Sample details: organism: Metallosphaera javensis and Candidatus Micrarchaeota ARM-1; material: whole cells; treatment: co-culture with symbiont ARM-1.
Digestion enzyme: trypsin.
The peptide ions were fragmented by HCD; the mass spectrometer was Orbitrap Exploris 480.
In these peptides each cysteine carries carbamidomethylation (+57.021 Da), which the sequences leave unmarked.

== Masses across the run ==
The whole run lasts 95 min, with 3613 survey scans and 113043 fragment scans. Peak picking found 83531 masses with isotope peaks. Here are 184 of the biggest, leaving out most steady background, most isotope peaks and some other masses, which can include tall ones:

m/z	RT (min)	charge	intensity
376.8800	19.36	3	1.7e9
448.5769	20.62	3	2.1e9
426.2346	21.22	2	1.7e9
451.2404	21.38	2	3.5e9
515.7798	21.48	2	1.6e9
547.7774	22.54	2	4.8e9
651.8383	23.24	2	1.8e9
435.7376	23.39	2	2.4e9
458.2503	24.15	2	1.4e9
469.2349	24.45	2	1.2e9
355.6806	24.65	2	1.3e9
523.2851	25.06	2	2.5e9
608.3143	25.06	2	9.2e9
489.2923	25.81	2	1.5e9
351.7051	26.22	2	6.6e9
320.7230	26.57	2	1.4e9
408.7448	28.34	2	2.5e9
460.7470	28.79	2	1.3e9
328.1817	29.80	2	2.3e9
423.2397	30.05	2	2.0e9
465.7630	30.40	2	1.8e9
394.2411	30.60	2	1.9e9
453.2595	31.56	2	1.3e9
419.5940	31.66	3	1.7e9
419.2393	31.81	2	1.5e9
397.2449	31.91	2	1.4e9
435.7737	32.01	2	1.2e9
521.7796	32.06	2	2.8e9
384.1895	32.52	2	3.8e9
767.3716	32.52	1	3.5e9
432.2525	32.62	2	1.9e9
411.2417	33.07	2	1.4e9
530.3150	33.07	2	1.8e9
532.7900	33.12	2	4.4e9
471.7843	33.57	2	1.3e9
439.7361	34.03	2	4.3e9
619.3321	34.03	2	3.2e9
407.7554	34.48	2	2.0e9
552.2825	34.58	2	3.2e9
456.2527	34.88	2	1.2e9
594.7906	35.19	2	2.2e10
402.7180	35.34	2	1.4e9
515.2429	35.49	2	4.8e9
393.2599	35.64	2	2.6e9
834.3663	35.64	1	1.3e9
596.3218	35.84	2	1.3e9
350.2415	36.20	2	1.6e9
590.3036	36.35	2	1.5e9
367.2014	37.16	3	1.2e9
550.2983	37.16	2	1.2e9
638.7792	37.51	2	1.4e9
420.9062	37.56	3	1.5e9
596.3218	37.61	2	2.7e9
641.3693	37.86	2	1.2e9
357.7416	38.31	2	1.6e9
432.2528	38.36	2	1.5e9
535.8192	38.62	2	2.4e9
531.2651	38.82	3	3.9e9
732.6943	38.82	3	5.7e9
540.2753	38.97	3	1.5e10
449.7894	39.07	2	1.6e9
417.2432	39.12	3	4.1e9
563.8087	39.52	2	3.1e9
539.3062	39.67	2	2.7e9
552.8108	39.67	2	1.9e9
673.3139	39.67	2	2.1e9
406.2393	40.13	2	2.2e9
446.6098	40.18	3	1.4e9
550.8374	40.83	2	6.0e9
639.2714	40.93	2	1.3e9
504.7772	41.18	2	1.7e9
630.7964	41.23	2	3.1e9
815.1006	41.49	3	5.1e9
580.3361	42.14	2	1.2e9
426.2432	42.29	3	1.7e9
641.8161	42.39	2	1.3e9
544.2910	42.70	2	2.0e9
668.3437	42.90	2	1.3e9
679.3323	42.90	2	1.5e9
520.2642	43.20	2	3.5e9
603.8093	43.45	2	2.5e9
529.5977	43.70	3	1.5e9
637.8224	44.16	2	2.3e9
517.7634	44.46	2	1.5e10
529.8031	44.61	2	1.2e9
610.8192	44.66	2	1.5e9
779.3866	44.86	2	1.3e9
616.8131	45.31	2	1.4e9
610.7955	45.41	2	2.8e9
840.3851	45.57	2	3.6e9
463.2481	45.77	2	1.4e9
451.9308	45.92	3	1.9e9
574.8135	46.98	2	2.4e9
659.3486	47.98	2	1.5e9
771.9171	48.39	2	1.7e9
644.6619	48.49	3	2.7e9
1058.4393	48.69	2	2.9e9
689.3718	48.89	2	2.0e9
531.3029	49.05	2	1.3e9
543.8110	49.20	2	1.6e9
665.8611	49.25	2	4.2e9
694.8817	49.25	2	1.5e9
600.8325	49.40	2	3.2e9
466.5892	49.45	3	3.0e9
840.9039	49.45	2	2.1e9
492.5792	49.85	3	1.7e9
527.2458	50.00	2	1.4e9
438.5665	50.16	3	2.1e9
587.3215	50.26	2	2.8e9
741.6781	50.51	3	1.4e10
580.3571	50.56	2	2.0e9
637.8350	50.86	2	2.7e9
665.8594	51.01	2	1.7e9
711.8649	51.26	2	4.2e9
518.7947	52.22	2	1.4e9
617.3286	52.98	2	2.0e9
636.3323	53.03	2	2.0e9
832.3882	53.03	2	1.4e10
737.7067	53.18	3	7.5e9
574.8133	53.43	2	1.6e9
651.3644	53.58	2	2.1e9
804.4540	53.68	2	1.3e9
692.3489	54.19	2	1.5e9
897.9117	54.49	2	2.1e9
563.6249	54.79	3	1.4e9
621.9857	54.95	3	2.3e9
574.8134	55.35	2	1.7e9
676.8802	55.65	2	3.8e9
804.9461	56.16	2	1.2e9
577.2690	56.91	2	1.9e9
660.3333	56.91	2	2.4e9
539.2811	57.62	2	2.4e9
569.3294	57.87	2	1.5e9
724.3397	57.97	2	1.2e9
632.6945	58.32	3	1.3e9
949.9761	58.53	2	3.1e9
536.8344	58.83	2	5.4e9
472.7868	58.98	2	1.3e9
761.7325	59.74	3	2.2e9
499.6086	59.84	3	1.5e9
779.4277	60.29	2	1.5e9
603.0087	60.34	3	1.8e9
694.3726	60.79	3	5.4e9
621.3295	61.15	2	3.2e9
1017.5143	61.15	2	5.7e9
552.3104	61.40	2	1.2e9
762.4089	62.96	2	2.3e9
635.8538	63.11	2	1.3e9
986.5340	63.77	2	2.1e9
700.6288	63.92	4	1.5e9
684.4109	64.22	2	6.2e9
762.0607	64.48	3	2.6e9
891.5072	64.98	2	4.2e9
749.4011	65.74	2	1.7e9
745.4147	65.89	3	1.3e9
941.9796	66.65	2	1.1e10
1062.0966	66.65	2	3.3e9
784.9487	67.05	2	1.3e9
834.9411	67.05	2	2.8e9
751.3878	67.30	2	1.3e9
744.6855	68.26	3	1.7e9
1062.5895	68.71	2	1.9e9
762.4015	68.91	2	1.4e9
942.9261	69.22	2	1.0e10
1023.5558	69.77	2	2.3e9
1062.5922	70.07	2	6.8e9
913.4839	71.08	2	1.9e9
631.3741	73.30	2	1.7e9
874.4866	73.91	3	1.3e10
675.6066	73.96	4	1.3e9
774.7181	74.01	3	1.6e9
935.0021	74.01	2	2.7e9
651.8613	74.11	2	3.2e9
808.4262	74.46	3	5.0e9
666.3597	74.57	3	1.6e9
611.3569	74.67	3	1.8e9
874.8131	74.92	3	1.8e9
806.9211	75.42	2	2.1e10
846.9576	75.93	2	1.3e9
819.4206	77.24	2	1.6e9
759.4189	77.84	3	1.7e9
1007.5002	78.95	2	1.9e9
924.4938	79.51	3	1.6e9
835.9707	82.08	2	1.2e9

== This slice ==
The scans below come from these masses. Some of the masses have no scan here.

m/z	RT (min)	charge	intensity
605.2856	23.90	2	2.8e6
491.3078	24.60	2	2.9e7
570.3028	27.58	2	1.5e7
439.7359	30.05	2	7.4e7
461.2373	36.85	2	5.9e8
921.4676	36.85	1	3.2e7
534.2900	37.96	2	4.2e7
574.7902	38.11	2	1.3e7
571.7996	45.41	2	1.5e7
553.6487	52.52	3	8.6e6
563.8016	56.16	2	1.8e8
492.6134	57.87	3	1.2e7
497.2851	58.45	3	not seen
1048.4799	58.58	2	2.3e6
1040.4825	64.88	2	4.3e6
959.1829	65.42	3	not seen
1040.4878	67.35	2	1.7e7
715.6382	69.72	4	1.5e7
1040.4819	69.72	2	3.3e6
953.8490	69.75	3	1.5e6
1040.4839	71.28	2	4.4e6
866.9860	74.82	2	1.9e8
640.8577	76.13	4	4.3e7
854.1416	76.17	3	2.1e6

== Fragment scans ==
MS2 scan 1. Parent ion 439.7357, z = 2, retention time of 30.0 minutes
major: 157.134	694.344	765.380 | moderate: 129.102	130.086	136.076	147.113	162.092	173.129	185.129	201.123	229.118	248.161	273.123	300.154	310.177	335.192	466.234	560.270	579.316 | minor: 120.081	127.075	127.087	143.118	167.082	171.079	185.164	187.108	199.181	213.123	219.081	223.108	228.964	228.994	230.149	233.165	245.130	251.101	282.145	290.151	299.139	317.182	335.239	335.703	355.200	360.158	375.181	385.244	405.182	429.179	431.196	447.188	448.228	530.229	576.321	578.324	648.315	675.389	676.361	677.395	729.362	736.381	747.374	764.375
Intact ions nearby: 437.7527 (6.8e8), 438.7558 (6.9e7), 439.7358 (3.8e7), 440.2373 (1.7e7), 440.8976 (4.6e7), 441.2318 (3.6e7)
Sequence: IADLMSTK (confidence 0.99)
Peak annotations: 129.102 is y1-H2O | 130.086 is y1-NH3 | 147.113 is y1 | 157.134 is a2 | 185.129 is b2 | 201.123 is DL-CO internal | 219.081 is MS internal | 229.118 is DL internal | 230.149 is y2-H2O | 245.130 is LM internal | 248.161 is y2 | 282.145 is b3-H2O | 300.154 is b3 | 317.182 is y3-H2O | 335.192 is y3 | 360.158 is DLM internal | 431.196 is ADLM internal | 447.188 is DLMS internal | 466.234 is y4 | 579.316 is y5 | 694.344 is y6 | 747.374 is y7-H2O | 765.380 is y7

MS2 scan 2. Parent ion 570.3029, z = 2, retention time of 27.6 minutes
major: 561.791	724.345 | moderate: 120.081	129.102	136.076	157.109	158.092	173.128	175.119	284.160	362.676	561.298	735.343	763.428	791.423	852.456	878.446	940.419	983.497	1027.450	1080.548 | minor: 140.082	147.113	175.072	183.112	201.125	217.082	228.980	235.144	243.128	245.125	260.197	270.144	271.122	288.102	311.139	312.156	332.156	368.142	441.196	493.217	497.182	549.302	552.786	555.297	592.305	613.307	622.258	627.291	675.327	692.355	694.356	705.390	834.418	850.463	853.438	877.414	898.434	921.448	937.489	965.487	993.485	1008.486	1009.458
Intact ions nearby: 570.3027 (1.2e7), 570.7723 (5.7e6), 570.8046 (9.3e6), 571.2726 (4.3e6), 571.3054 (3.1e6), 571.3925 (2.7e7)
Sequence: RMFLGSVSSR (confidence 0.99)
Peak annotations: 120.081 is Imm-F | 157.109 is y1-H2O | 158.092 is y1-NH3 | 175.072 is SS internal | 175.119 is y1 | 245.125 is y2-NH3 | 271.122 is b2-NH3 | 332.156 is y3-NH3 | 561.298 is p-H2O++ | 561.791 is p-NH3++ | 592.305 is y6 | 675.327 is b6-NH3 | 692.355 is b6 | 705.390 is y7 | 763.428 is a7 | 791.423 is b7 | 852.456 is y8 | 937.489 is a9 | 965.487 is b9 | 983.497 is y9
Probably mixed in: ISSEPGTYMR/2 at m/z 570.77, with 201.125 is b2 | 627.291 is y5 | 724.345 is y6 | 940.419 is y8 | 1027.450 is y9

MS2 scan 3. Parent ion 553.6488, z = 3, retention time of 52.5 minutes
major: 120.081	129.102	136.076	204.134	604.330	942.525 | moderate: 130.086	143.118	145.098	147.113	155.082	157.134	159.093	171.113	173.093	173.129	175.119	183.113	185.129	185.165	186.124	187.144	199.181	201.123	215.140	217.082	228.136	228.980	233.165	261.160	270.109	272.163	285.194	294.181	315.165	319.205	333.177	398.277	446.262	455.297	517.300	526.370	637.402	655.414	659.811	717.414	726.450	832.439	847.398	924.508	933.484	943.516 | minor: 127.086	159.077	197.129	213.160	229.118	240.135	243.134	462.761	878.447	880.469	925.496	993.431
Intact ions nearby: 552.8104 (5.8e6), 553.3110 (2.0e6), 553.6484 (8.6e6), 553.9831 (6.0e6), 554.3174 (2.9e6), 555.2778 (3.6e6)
Sequence: KGVLGVTATDLSALEGK (confidence 0.99)
Peak annotations: 129.102 is y1-H2O | 130.086 is y1-NH3 | 143.118 is LG-CO internal | 145.098 is TA-CO internal | 147.113 is y1 | 155.082 is TA-H2O internal | 157.134 is AL-CO internal | 159.077 is SA internal | 171.113 is LG internal | 173.093 is TA internal | 173.129 is VT-CO internal | 183.113 is VT-H2O internal | 185.129 is AL internal | 185.165 is VL-CO internal | 186.124 is b2 | 201.123 is VT internal | 204.134 is y2 | 213.160 is VL internal | 215.140 is LE-CO internal | 217.082 is TD internal | 229.118 is DL internal | 243.134 is LE internal | 272.163 is VTA internal | 285.194 is b3 | 315.165 is y3-H2O | 319.205 is b7-H2O++ | 333.177 is y3 | 398.277 is b4 | 446.262 is y4 | 455.297 is b5 | 462.761 is b10-H2O++ | 517.300 is y5 | 604.330 is y6 | 637.402 is b7-H2O | 655.414 is b7 | 717.414 is y7 | 726.450 is b8 | 832.439 is y8 | 924.508 is b10-H2O | 925.496 is b10-NH3 | 933.484 is y9 | 942.525 is b10

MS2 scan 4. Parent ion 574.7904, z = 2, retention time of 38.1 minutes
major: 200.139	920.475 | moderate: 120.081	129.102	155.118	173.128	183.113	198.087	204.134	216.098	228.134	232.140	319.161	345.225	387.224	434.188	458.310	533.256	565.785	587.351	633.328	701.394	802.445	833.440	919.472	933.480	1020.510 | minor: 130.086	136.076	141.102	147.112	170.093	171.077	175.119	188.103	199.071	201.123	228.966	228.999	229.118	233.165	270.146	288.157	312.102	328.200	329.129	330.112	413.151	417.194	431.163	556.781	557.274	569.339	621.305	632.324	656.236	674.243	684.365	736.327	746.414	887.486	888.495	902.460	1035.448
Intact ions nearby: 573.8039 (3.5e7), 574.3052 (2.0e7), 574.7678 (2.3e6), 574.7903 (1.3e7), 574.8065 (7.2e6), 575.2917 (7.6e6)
Sequence: QSMTNELLGR (confidence 0.99)
Peak annotations: 175.119 is y1 | 188.103 is a2 | 198.087 is b2-H2O | 199.071 is b2-NH3 | 216.098 is b2 | 232.140 is y2 | 328.200 is y3-NH3 | 329.129 is b3-H2O | 330.112 is b3-NH3 | 345.225 is y3 | 431.163 is b4-NH3 | 458.310 is y4 | 565.785 is p-H2O++ | 569.339 is y5-H2O | 587.351 is y5 | 674.243 is b6-NH3 | 684.365 is y6-NH3 | 701.394 is y6 | 802.445 is y7 | 933.480 is y8 | 1020.510 is y9

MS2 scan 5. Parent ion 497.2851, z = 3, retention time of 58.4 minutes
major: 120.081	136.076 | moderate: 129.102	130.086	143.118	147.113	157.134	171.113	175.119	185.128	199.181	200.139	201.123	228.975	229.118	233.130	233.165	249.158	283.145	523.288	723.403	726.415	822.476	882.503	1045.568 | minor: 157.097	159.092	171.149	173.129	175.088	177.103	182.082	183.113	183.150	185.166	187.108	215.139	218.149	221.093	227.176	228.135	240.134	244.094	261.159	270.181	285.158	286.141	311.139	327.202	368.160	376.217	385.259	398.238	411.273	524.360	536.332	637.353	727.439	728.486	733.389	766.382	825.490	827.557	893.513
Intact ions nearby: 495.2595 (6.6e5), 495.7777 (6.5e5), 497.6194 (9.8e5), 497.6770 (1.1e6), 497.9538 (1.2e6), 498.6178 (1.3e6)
Sequence: unknown

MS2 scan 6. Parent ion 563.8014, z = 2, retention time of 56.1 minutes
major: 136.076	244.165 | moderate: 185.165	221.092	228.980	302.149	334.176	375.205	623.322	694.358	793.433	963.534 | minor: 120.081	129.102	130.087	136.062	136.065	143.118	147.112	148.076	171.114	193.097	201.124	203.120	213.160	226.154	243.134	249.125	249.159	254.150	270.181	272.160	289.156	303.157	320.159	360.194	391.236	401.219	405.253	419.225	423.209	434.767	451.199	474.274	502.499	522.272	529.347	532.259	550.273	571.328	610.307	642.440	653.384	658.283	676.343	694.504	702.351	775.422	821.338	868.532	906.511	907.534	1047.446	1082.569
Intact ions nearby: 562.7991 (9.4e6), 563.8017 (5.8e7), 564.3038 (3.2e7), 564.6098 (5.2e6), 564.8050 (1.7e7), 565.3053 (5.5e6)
Sequence: YGLVATFMPK (confidence 0.99)
Peak annotations: 120.081 is Imm-F | 129.102 is y1-H2O | 130.087 is y1-NH3 | 136.076 is Imm-Y | 143.118 is GL-CO internal | 147.112 is y1 | 171.114 is GL internal | 185.165 is LV-CO internal | 193.097 is a2 | 213.160 is LV internal | 221.092 is b2 | 226.154 is y2-H2O | 244.165 is y2 | 249.125 is TF internal | 254.150 is VAT-H2O internal | 270.181 is GLV internal | 272.160 is VAT internal | 302.149 is ATF-H2O internal | 303.157 is y5-H2O++ | 320.159 is ATF internal | 334.176 is b3 | 375.205 is y3 | 419.225 is VATF internal | 451.199 is ATFM internal | 522.272 is y4 | 623.322 is y5 | 676.343 is y6-H2O | 694.358 is y6 | 775.422 is y7-H2O | 793.433 is y7 | 906.511 is y8 | 963.534 is y9

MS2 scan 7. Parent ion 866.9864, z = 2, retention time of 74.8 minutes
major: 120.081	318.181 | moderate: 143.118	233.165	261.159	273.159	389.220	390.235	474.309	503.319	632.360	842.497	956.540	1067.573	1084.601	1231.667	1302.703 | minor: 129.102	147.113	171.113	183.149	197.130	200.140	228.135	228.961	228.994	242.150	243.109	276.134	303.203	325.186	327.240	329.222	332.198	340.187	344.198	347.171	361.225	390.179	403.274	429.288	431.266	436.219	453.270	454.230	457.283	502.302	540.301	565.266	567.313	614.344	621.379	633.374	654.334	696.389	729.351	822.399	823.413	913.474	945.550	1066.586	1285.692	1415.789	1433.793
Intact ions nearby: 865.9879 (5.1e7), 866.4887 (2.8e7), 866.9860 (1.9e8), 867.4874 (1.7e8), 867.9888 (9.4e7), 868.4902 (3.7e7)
Sequence: GLFLAFQNPIEISGVK (confidence 0.99)
Peak annotations: 120.081 is Imm-F | 129.102 is y1-H2O | 143.118 is a2 | 147.113 is y1 | 171.113 is b2 | 233.165 is LF-CO internal | 243.109 is QN internal | 261.159 is LF internal | 276.134 is FQ internal | 303.203 is y3 | 318.181 is b3 | 325.186 is NPI internal | 332.198 is FLA internal | 340.187 is PIE internal | 347.171 is AFQ internal | 390.179 is FQN internal | 390.235 is y4 | 403.274 is a4 | 431.266 is b4 | 453.270 is PIEI internal | 454.230 is NPIE internal | 474.309 is a5 | 502.302 is b5 | 503.319 is y5 | 540.301 is PIEIS internal | 614.344 is y6-H2O | 632.360 is y6 | 842.497 is y8 | 956.540 is y9 | 1066.586 is y10-H2O | 1067.573 is y10-NH3 | 1084.601 is y10 | 1231.667 is y11 | 1302.703 is y12 | 1415.789 is y13

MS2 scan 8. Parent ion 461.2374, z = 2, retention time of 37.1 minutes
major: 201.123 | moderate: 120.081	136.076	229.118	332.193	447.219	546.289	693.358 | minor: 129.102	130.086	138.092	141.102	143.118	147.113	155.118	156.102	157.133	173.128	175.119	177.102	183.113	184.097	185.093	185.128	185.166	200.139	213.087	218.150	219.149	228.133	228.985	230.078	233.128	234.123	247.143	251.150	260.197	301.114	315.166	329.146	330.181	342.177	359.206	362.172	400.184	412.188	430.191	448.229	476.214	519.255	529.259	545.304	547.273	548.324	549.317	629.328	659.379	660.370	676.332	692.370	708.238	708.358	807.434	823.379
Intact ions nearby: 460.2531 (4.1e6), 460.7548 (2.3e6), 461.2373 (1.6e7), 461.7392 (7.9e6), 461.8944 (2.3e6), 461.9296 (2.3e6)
Sequence: DLFVDNAK (confidence 0.99)
Peak annotations: 120.081 is Imm-F | 129.102 is y1-H2O | 130.086 is y1-NH3 | 147.113 is y1 | 200.139 is y2-H2O | 201.123 is a2 | 218.150 is y2 | 219.149 is FV-CO internal | 229.118 is b2 | 230.078 is DN internal | 247.143 is FV internal | 301.114 is DNA internal | 315.166 is y3-NH3 | 329.146 is VDN internal | 332.193 is y3 | 362.172 is FVD internal | 400.184 is VDNA internal | 430.191 is y4-NH3 | 447.219 is y4 | 476.214 is FVDN internal | 529.259 is y5-NH3 | 546.289 is y5 | 676.332 is y6-NH3 | 693.358 is y6

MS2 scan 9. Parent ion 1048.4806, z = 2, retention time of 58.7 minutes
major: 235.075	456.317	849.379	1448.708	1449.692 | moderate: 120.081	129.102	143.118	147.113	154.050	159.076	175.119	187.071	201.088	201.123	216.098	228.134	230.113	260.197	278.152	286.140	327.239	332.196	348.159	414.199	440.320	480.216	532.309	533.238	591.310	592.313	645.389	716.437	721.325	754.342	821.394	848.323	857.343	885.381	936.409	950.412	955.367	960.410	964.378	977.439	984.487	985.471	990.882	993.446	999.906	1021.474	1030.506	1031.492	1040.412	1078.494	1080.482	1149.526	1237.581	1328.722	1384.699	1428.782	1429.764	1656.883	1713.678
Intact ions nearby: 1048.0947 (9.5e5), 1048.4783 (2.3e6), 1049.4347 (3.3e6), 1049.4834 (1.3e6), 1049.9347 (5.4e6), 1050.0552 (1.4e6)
Sequence: SM[Oxidation]LNADPNGPVVMM[Oxidation]ITDMK (confidence 0.90) / SM[Oxidation]LNADPNGPVVM[Oxidation]MITDMK (confidence 0.05)
These differ only in where the modification sits.
Peak annotations (first sequence): 129.102 is y1-H2O | 147.113 is y1 | 235.075 is b2 | 278.152 is y2 | 348.159 is b3 | 533.238 is b5 | 754.342 is y6 | 885.381 is y7 | 1237.581 is y11 | 1384.699 is y13-CH4SO | 1448.708 is y13

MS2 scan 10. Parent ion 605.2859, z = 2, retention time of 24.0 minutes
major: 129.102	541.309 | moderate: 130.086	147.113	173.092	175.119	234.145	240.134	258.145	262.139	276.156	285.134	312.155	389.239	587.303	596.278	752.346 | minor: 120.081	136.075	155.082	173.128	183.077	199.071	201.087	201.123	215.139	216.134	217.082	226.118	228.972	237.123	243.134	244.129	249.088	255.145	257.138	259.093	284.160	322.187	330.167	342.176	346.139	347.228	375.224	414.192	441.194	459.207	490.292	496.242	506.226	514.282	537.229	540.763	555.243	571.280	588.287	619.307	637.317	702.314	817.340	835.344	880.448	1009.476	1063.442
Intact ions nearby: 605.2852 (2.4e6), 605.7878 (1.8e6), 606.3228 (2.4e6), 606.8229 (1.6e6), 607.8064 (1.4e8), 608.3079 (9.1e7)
Sequence: EAEKDFDIDK (confidence 0.99)
Peak annotations: 120.081 is Imm-F | 129.102 is y1-H2O | 130.086 is y1-NH3 | 147.113 is y1 | 173.092 is a2 | 183.077 is b2-H2O | 201.087 is b2 | 244.129 is y2-H2O | 262.139 is y2 | 375.224 is y3 | 441.194 is b4-NH3 | 496.242 is y8-H2O++ | 506.226 is KDFD internal | 540.763 is y9++ | 555.243 is b5-H2O | 596.278 is p-H2O++ | 619.307 is y5-H2O | 637.317 is y5 | 702.314 is b6-H2O | 752.346 is y6 | 817.340 is b7-H2O | 835.344 is b7 | 880.448 is y7 | 1009.476 is y8 | 1063.442 is b9

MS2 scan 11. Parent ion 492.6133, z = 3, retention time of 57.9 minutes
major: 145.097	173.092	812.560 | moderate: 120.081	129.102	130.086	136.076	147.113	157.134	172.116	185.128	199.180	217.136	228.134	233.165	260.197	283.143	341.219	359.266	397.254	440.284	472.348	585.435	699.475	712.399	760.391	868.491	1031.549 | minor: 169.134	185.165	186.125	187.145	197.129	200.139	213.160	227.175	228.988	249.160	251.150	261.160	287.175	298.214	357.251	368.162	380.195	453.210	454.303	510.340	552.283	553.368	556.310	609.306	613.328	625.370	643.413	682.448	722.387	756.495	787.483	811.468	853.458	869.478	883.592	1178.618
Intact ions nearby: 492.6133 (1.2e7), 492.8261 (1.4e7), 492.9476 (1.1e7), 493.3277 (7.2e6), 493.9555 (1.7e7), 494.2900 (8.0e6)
Sequence: IAIFYGVSDIHLK (confidence 0.99)
Peak annotations: 120.081 is Imm-F | 129.102 is y1-H2O | 130.086 is y1-NH3 | 136.076 is Imm-Y | 147.113 is y1 | 157.134 is a2 | 185.128 is b2 | 260.197 is y2 | 298.214 is b3 | 368.162 is FYG internal | 397.254 is y3 | 453.210 is SDIH internal | 510.340 is y4 | 625.370 is y5 | 712.399 is y6 | 811.468 is y7 | 868.491 is y8 | 1031.549 is y9 | 1178.618 is y10

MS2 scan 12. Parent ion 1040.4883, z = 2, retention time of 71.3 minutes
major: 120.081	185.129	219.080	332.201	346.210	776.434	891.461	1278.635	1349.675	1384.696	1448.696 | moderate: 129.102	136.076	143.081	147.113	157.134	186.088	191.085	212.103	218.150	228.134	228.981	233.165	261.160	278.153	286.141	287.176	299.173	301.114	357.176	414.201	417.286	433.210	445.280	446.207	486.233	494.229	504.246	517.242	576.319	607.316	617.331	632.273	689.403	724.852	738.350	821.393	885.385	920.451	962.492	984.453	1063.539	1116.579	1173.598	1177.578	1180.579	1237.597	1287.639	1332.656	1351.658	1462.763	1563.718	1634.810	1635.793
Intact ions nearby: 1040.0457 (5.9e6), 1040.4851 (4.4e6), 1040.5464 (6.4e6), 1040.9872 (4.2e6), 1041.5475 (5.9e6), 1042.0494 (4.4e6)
Relative to scan 9, this peptide measures about 15.98 Da lighter. The peaks in common include that scan's y1, y2, y7, y11 and y13. Shifted by that mass: scan 9's b5 to 517.242, y6 to 738.350.
Sequence: SMLNADPNGPVVM[Oxidation]MITDMK (confidence 0.85) / SMLNADPNGPVVMM[Oxidation]ITDMK (confidence 0.05)
These differ only in where the modification sits.
Peak annotations (first sequence): 129.102 is y1-H2O | 147.113 is y1 | 191.085 is a2 | 219.080 is b2 | 278.153 is y2 | 299.173 is LNA internal | 301.114 is NAD internal | 414.201 is LNAD internal | 446.207 is b4 | 494.229 is y4 | 517.242 is b5 | 607.316 is y5 | 632.273 is b6 | 724.852 is y13++ | 738.350 is y6 | 821.393 is y7-CH4SO | 885.385 is y7 | 984.453 is y8 | 1116.579 is y10-CH4SO | 1173.598 is y11-CH4SO | 1177.578 is b12-H2O | 1180.579 is y10 | 1237.597 is y11 | 1287.639 is y12-CH4SO | 1351.658 is y12 | 1384.696 is y13-CH4SO | 1448.696 is y13 | 1563.718 is y14

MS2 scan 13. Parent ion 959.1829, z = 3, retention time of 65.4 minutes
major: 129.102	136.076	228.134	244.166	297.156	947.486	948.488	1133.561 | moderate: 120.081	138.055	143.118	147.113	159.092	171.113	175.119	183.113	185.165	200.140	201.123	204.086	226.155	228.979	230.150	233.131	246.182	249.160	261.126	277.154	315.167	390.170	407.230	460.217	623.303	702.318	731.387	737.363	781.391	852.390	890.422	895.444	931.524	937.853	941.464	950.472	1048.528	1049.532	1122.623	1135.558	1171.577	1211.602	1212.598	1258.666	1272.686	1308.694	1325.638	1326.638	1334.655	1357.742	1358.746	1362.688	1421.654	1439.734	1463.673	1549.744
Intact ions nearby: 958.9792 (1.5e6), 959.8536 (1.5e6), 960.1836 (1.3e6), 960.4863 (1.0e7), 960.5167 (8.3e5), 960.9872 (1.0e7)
Sequence: M[Oxidation]IEELASK[Methyl]LGGVVGVTKPLADSGWYPK (confidence 0.80) / something else (confidence 0.20)
Peak annotations: 129.102 is y1-H2O | 136.076 is Imm-Y | 147.113 is y1 | 159.092 is Imm-W | 226.155 is y2-H2O | 228.134 is LGG internal | 233.131 is a2 | 244.166 is y2 | 261.126 is b2 | 297.156 is y4++ | 390.170 is b3 | 407.230 is y3 | 731.387 is y13++ | 737.363 is y6 | 852.390 is y7 | 937.853 is p-CH4SO+++ | 1122.623 is y22++ | 1133.561 is y10 | 1258.666 is b12 | 1357.742 is b13 | 1358.746 is b13 iso1

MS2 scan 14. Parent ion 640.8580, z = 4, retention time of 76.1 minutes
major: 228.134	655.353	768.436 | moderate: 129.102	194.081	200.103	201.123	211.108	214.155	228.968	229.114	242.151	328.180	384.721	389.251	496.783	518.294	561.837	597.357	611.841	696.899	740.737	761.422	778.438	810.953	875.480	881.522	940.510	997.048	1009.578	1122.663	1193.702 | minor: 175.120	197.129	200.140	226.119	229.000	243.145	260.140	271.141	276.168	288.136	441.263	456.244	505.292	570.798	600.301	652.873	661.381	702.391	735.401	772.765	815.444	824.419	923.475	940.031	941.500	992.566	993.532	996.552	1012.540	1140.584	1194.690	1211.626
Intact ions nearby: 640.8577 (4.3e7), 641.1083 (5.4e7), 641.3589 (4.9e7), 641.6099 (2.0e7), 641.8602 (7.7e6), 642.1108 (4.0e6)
Sequence: VQIDINKEVEAQALQIIHELTR (confidence 0.99)
Peak annotations: 175.120 is y1 | 200.103 is AQ internal | 200.140 is a2 | 211.108 is b2-NH3 | 214.155 is QI-CO internal | 228.134 is b2 | 242.151 is QI internal | 243.145 is NK internal | 271.141 is AQA internal | 276.168 is y2 | 328.180 is y5++ | 384.721 is y6++ | 389.251 is y3 | 441.263 is y7++ | 456.244 is b4 | 496.783 is y8-NH3++ | 505.292 is y8++ | 518.294 is y4 | 561.837 is y9++ | 597.357 is y10++ | 652.873 is y11-NH3++ | 655.353 is y5 | 661.381 is y11++ | 696.899 is y12++ | 702.391 is y18+++ | 740.737 is y19+++ | 761.422 is y13++ | 768.436 is y6 | 778.438 is y20+++ | 810.953 is y14++ | 875.480 is y15++ | 881.522 is y7 | 923.475 is b8-NH3 | 940.510 is b8 | 996.552 is y17++ | 997.048 is y17++ iso1 | 1009.578 is y8 | 1122.663 is y9 | 1193.702 is y10

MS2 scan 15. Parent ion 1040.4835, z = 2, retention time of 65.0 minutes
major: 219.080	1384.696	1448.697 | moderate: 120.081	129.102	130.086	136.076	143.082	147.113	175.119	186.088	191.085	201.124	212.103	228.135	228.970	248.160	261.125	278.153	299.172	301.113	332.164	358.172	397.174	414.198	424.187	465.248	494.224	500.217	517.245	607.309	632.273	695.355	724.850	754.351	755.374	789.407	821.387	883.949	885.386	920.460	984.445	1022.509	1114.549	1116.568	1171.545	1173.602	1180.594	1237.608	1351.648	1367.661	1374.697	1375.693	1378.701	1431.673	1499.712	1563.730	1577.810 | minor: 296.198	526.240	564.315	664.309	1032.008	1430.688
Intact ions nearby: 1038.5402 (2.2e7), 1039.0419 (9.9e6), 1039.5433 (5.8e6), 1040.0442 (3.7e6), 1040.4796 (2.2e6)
The same precursor as scan 12, but 6 min earlier. A modification may sit on another residue here, which would move the fragments between the two sites. The peaks in common include scan 12's y7, y8, y10, y11, y12, y13, y13++ and y14.
Sequence: SMLNADPNGPVVMM[Oxidation]ITDMK (confidence 0.95)
Peak annotations: 129.102 is y1-H2O | 130.086 is y1-NH3 | 147.113 is y1 | 186.088 is NA internal | 191.085 is a2 | 212.103 is PN internal | 219.080 is b2 | 228.135 is LN internal | 261.125 is y2-NH3 | 278.153 is y2 | 296.198 is PVV internal | 299.172 is LNA internal | 301.113 is NAD internal | 332.164 is b3 | 414.198 is LNAD internal | 465.248 is PNGPV internal | 494.224 is y4 | 500.217 is b5-NH3 | 517.245 is b5 | 564.315 is PNGPVV internal | 607.309 is y5 | 632.273 is b6 | 724.850 is y13++ | 754.351 is y6 | 821.387 is y7-CH4SO | 885.386 is y7 | 920.460 is y8-CH4SO | 984.445 is y8 | 1173.602 is y11-CH4SO | 1180.594 is y10 | 1237.608 is y11 | 1351.648 is y12 | 1384.696 is y13-CH4SO | 1430.688 is y13-H2O | 1431.673 is y13-NH3 | 1448.697 is y13 | 1563.730 is y14

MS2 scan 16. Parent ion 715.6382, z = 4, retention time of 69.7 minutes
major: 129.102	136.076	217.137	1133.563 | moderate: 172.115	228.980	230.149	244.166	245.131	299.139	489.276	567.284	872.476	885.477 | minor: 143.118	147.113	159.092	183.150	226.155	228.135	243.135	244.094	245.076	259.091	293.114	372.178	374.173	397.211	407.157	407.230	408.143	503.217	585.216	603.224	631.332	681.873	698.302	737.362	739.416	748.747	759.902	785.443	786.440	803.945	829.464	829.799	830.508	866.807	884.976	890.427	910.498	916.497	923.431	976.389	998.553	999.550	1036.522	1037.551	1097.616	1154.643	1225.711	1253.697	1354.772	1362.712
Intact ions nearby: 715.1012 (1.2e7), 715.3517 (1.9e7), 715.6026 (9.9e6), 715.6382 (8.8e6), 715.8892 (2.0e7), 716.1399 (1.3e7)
Sequence: MIEELASK[Methyl]LGGVVGVTKPLADSGWYPK (confidence 0.75) / something else (confidence 0.25)
Peak annotations: 129.102 is y1-H2O | 136.076 is Imm-Y | 147.113 is y1 | 159.092 is Imm-W | 217.137 is a2 | 226.155 is y2-H2O | 228.135 is LGG internal | 230.149 is SK[Methyl] internal | 243.135 is IE internal | 244.166 is y2 | 245.131 is b2 | 259.091 is EE internal | 372.178 is IEE internal | 374.173 is b3 | 397.211 is PLAD internal | 407.230 is y3 | 503.217 is b4 | 567.284 is y10++ | 631.332 is y11++ | 737.362 is y6 | 748.747 is y22+++ | 759.902 is y14++ | 786.440 is y23+++ | 829.464 is y24+++ | 829.799 is y24+++ iso1 | 872.476 is y25+++ | 923.431 is y8 | 1036.522 is y9 | 1133.563 is y10 | 1362.712 is y12

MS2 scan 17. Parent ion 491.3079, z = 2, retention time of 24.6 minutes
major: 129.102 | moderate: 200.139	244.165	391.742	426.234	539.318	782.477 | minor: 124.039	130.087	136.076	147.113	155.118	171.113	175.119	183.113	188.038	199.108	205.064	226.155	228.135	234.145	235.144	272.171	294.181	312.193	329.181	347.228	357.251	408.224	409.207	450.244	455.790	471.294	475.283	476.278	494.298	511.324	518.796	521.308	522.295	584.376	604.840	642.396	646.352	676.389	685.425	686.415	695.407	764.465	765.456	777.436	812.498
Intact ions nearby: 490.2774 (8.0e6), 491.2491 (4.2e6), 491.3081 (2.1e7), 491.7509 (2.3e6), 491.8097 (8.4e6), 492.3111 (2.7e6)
Sequence: IGNLLNLPK (confidence 0.90)
Peak annotations: 129.102 is y1-H2O | 130.087 is y1-NH3 | 147.113 is y1 | 171.113 is b2 | 226.155 is y2-H2O | 244.165 is y2 | 357.251 is y3 | 471.294 is y4 | 494.298 is b5-NH3 | 511.324 is b5 | 584.376 is y5

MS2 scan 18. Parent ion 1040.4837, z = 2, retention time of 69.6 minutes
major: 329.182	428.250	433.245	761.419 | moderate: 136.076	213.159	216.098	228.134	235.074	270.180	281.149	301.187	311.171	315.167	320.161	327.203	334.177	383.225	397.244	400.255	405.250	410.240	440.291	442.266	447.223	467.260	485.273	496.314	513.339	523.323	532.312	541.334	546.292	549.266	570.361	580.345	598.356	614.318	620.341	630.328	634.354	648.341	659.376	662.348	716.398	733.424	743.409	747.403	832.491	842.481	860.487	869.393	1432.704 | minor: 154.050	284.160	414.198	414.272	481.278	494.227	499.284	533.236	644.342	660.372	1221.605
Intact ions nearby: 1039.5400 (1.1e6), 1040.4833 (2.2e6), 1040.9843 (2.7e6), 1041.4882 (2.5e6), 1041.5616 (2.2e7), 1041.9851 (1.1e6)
Against scan 9, this peptide measures about 15.99 Da lighter. Recurring here: scan 9's b2 and b5. Moved by the same mass: that scan's y7 to 869.393, y11 to 1221.605, y13 to 1432.704.
Sequence: SM[Oxidation]LNADPNGPVVMMITDMK (confidence 0.90)
Peak annotations: 235.074 is b2 | 284.160 is b3-CH4SO | 320.161 is a3 | 494.227 is y4 | 533.236 is b5 | 869.393 is y7 | 1221.605 is y11 | 1432.704 is y13

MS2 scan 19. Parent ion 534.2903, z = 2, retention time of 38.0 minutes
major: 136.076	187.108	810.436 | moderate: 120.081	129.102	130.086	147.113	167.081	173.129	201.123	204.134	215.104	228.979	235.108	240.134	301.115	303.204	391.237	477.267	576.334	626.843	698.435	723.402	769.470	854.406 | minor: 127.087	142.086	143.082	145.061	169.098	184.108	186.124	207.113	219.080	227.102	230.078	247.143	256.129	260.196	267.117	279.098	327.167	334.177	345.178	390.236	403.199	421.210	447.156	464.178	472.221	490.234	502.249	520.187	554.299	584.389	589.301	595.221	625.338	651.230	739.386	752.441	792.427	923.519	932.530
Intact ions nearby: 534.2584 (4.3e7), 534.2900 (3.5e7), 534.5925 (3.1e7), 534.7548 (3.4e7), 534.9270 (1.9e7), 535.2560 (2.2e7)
Sequence: GSISFVSSVGK (confidence 0.99)
Peak annotations: 120.081 is Imm-F | 129.102 is y1-H2O | 130.086 is y1-NH3 | 145.061 is b2 | 147.113 is y1 | 173.129 is SI-CO internal | 186.124 is y2-H2O | 187.108 is y2-NH3 | 201.123 is SI internal | 204.134 is y2 | 207.113 is SF-CO internal | 235.108 is SF internal | 240.134 is b3-H2O | 247.143 is FV internal | 303.204 is y3 | 327.167 is b4-H2O | 334.177 is SFV internal | 345.178 is b4 | 390.236 is y4 | 421.210 is SFVS internal | 477.267 is y5 | 576.334 is y6 | 723.402 is y7 | 792.427 is y8-H2O | 810.436 is y8 | 923.519 is y9

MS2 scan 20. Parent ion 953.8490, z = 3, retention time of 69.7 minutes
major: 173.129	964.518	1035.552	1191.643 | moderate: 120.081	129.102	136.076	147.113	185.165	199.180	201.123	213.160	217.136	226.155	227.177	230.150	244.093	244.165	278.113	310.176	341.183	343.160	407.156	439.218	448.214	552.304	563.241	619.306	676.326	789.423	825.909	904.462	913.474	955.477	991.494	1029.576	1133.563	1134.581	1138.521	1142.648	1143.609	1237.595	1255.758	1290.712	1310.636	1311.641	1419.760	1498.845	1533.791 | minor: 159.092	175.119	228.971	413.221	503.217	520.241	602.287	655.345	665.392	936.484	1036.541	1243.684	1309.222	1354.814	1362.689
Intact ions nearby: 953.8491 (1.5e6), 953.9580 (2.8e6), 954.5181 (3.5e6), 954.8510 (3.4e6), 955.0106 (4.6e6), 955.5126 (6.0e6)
Sequence: MIEELASK[Methyl]LGGVVGVTKPLADSGWYPK (confidence 0.35) / something else (confidence 0.65)
Peak annotations: 129.102 is y1-H2O | 136.076 is Imm-Y | 147.113 is y1 | 159.092 is Imm-W | 217.136 is a2 | 226.155 is y2-H2O | 244.165 is y2 | 503.217 is b4 | 1029.576 is b9 | 1133.563 is y10 | 1143.609 is b11 | 1243.684 is y24++ | 1362.689 is y12

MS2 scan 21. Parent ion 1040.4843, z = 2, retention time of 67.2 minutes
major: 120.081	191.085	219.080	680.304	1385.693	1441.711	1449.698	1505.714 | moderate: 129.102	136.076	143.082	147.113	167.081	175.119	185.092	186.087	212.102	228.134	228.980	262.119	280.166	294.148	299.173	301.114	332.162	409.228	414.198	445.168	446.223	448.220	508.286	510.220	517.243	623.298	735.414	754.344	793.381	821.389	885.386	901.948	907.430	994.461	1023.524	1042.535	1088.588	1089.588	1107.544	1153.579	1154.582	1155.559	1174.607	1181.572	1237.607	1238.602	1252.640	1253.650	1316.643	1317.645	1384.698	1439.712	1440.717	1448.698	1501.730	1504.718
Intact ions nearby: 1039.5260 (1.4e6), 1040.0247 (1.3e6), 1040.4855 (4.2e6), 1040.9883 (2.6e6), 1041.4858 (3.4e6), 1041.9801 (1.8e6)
The same precursor as scan 15, but 2 min later. A modification may sit on another residue here, which would move the fragments between the two sites. The peaks in common include scan 15's b2, b3, b5, y1, y6, y7, y11 and y13.
Sequence: SMLNADPNGPVVMMITDM[Oxidation]K (confidence 0.99)
Peak annotations: 129.102 is y1-H2O | 147.113 is y1 | 191.085 is a2 | 219.080 is b2 | 294.148 is y2 | 299.173 is LNA internal | 301.114 is NAD internal | 332.162 is b3 | 414.198 is LNAD internal | 446.223 is y4-CH4SO | 510.220 is y4 | 517.243 is b5 | 623.298 is y5 | 754.344 is y6 | 821.389 is y7-CH4SO | 885.386 is y7 | 1237.607 is y11 | 1384.698 is y13-CH4SO | 1448.698 is y13

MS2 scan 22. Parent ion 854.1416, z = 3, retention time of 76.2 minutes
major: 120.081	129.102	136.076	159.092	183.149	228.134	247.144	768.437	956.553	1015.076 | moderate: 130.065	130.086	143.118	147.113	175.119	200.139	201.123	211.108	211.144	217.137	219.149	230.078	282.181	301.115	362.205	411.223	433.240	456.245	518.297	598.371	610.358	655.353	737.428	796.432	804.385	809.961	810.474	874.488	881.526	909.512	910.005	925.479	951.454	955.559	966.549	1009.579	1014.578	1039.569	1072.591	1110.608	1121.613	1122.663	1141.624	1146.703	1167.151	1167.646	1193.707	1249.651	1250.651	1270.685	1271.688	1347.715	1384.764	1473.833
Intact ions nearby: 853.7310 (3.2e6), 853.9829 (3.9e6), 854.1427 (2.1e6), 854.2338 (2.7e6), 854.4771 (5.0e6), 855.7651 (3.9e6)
The same neutral mass as scan 14, at another charge and at about the same time. Shared peaks include scan 14's y1, y4, y5, y6, y7, y8, y9 and y10.
Sequence: VQIDINKEVEAQALQIIHELTR (confidence 0.99)
Peak annotations: 175.119 is y1 | 200.139 is a2 | 211.108 is b2-NH3 | 228.134 is b2 | 456.245 is b4 | 518.297 is y4 | 655.353 is y5 | 768.437 is y6 | 881.526 is y7 | 1009.579 is y8 | 1039.569 is b9 | 1110.608 is y19++ | 1122.663 is y9 | 1167.151 is y20++ | 1167.646 is y20++ iso1 | 1193.707 is y10

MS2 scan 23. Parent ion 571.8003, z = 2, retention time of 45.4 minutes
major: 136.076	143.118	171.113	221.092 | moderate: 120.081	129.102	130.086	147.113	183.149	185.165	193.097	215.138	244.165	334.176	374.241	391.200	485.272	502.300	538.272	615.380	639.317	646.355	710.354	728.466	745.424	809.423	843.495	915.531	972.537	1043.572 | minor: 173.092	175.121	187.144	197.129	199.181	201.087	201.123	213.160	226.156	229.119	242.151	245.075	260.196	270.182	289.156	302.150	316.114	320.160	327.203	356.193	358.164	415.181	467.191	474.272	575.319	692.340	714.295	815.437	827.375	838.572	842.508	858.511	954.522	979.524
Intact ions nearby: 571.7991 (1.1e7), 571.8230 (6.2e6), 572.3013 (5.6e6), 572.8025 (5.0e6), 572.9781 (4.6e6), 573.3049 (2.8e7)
Against scan 6, the neutral mass is about 16.00 Da heavier. Recurring here: scan 6's b2, b3, y1 and y2. Shifted by that mass: scan 6's y3 to 391.200, y4 to 538.272, y5 to 639.317, y6 to 710.354, y7 to 809.423.
Sequence: YGLVATFM[Oxidation]PK (confidence 0.99)
Peak annotations: 120.081 is Imm-F | 129.102 is y1-H2O | 130.086 is y1-NH3 | 136.076 is Imm-Y | 143.118 is GL-CO internal | 147.113 is y1 | 171.113 is GL internal | 173.092 is AT internal | 185.165 is LV-CO internal | 193.097 is a2 | 213.160 is LV internal | 221.092 is b2 | 226.156 is y2-H2O | 244.165 is y2 | 270.182 is GLV internal | 320.160 is y5++ | 327.203 is y3-CH4SO | 334.176 is b3 | 391.200 is y3 | 474.272 is y4-CH4SO | 538.272 is y4 | 575.319 is y5-CH4SO | 639.317 is y5 | 646.355 is y6-CH4SO | 692.340 is y6-H2O | 710.354 is y6 | 745.424 is y7-CH4SO | 809.423 is y7 | 858.511 is y8-CH4SO | 915.531 is y9-CH4SO | 979.524 is y9

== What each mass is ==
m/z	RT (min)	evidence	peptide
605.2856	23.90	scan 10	EAEKDFDIDK
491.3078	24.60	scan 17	IGNLLNLPK
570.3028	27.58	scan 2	RMFLGSVSSR
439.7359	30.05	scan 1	IADLMSTK
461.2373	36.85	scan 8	DLFVDNAK
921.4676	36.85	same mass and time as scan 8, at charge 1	DLFVDNAK
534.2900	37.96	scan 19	GSISFVSSVGK
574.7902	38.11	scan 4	QSMTNELLGR
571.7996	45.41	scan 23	YGLVATFM[Oxidation]PK
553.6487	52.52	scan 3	KGVLGVTATDLSALEGK
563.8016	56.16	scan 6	YGLVATFMPK
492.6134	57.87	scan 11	IAIFYGVSDIHLK
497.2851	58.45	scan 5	unknown
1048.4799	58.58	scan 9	SM[Oxidation]LNADPNGPVVMM[Oxidation]ITDMK (site uncertain)
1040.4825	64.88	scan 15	SMLNADPNGPVVMM[Oxidation]ITDMK
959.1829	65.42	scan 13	M[Oxidation]IEELASK[Methyl]LGGVVGVTKPLADSGWYPK (uncertain)
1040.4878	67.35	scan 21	SMLNADPNGPVVMMITDM[Oxidation]K
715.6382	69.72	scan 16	MIEELASK[Methyl]LGGVVGVTKPLADSGWYPK (uncertain)
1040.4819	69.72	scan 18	SM[Oxidation]LNADPNGPVVMMITDMK
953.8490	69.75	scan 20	MIEELASK[Methyl]LGGVVGVTKPLADSGWYPK (only a guess)
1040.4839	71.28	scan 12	SMLNADPNGPVVM[Oxidation]MITDMK (site uncertain)
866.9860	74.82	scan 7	GLFLAFQNPIEISGVK
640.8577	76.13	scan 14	VQIDINKEVEAQALQIIHELTR
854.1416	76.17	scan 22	VQIDINKEVEAQALQIIHELTR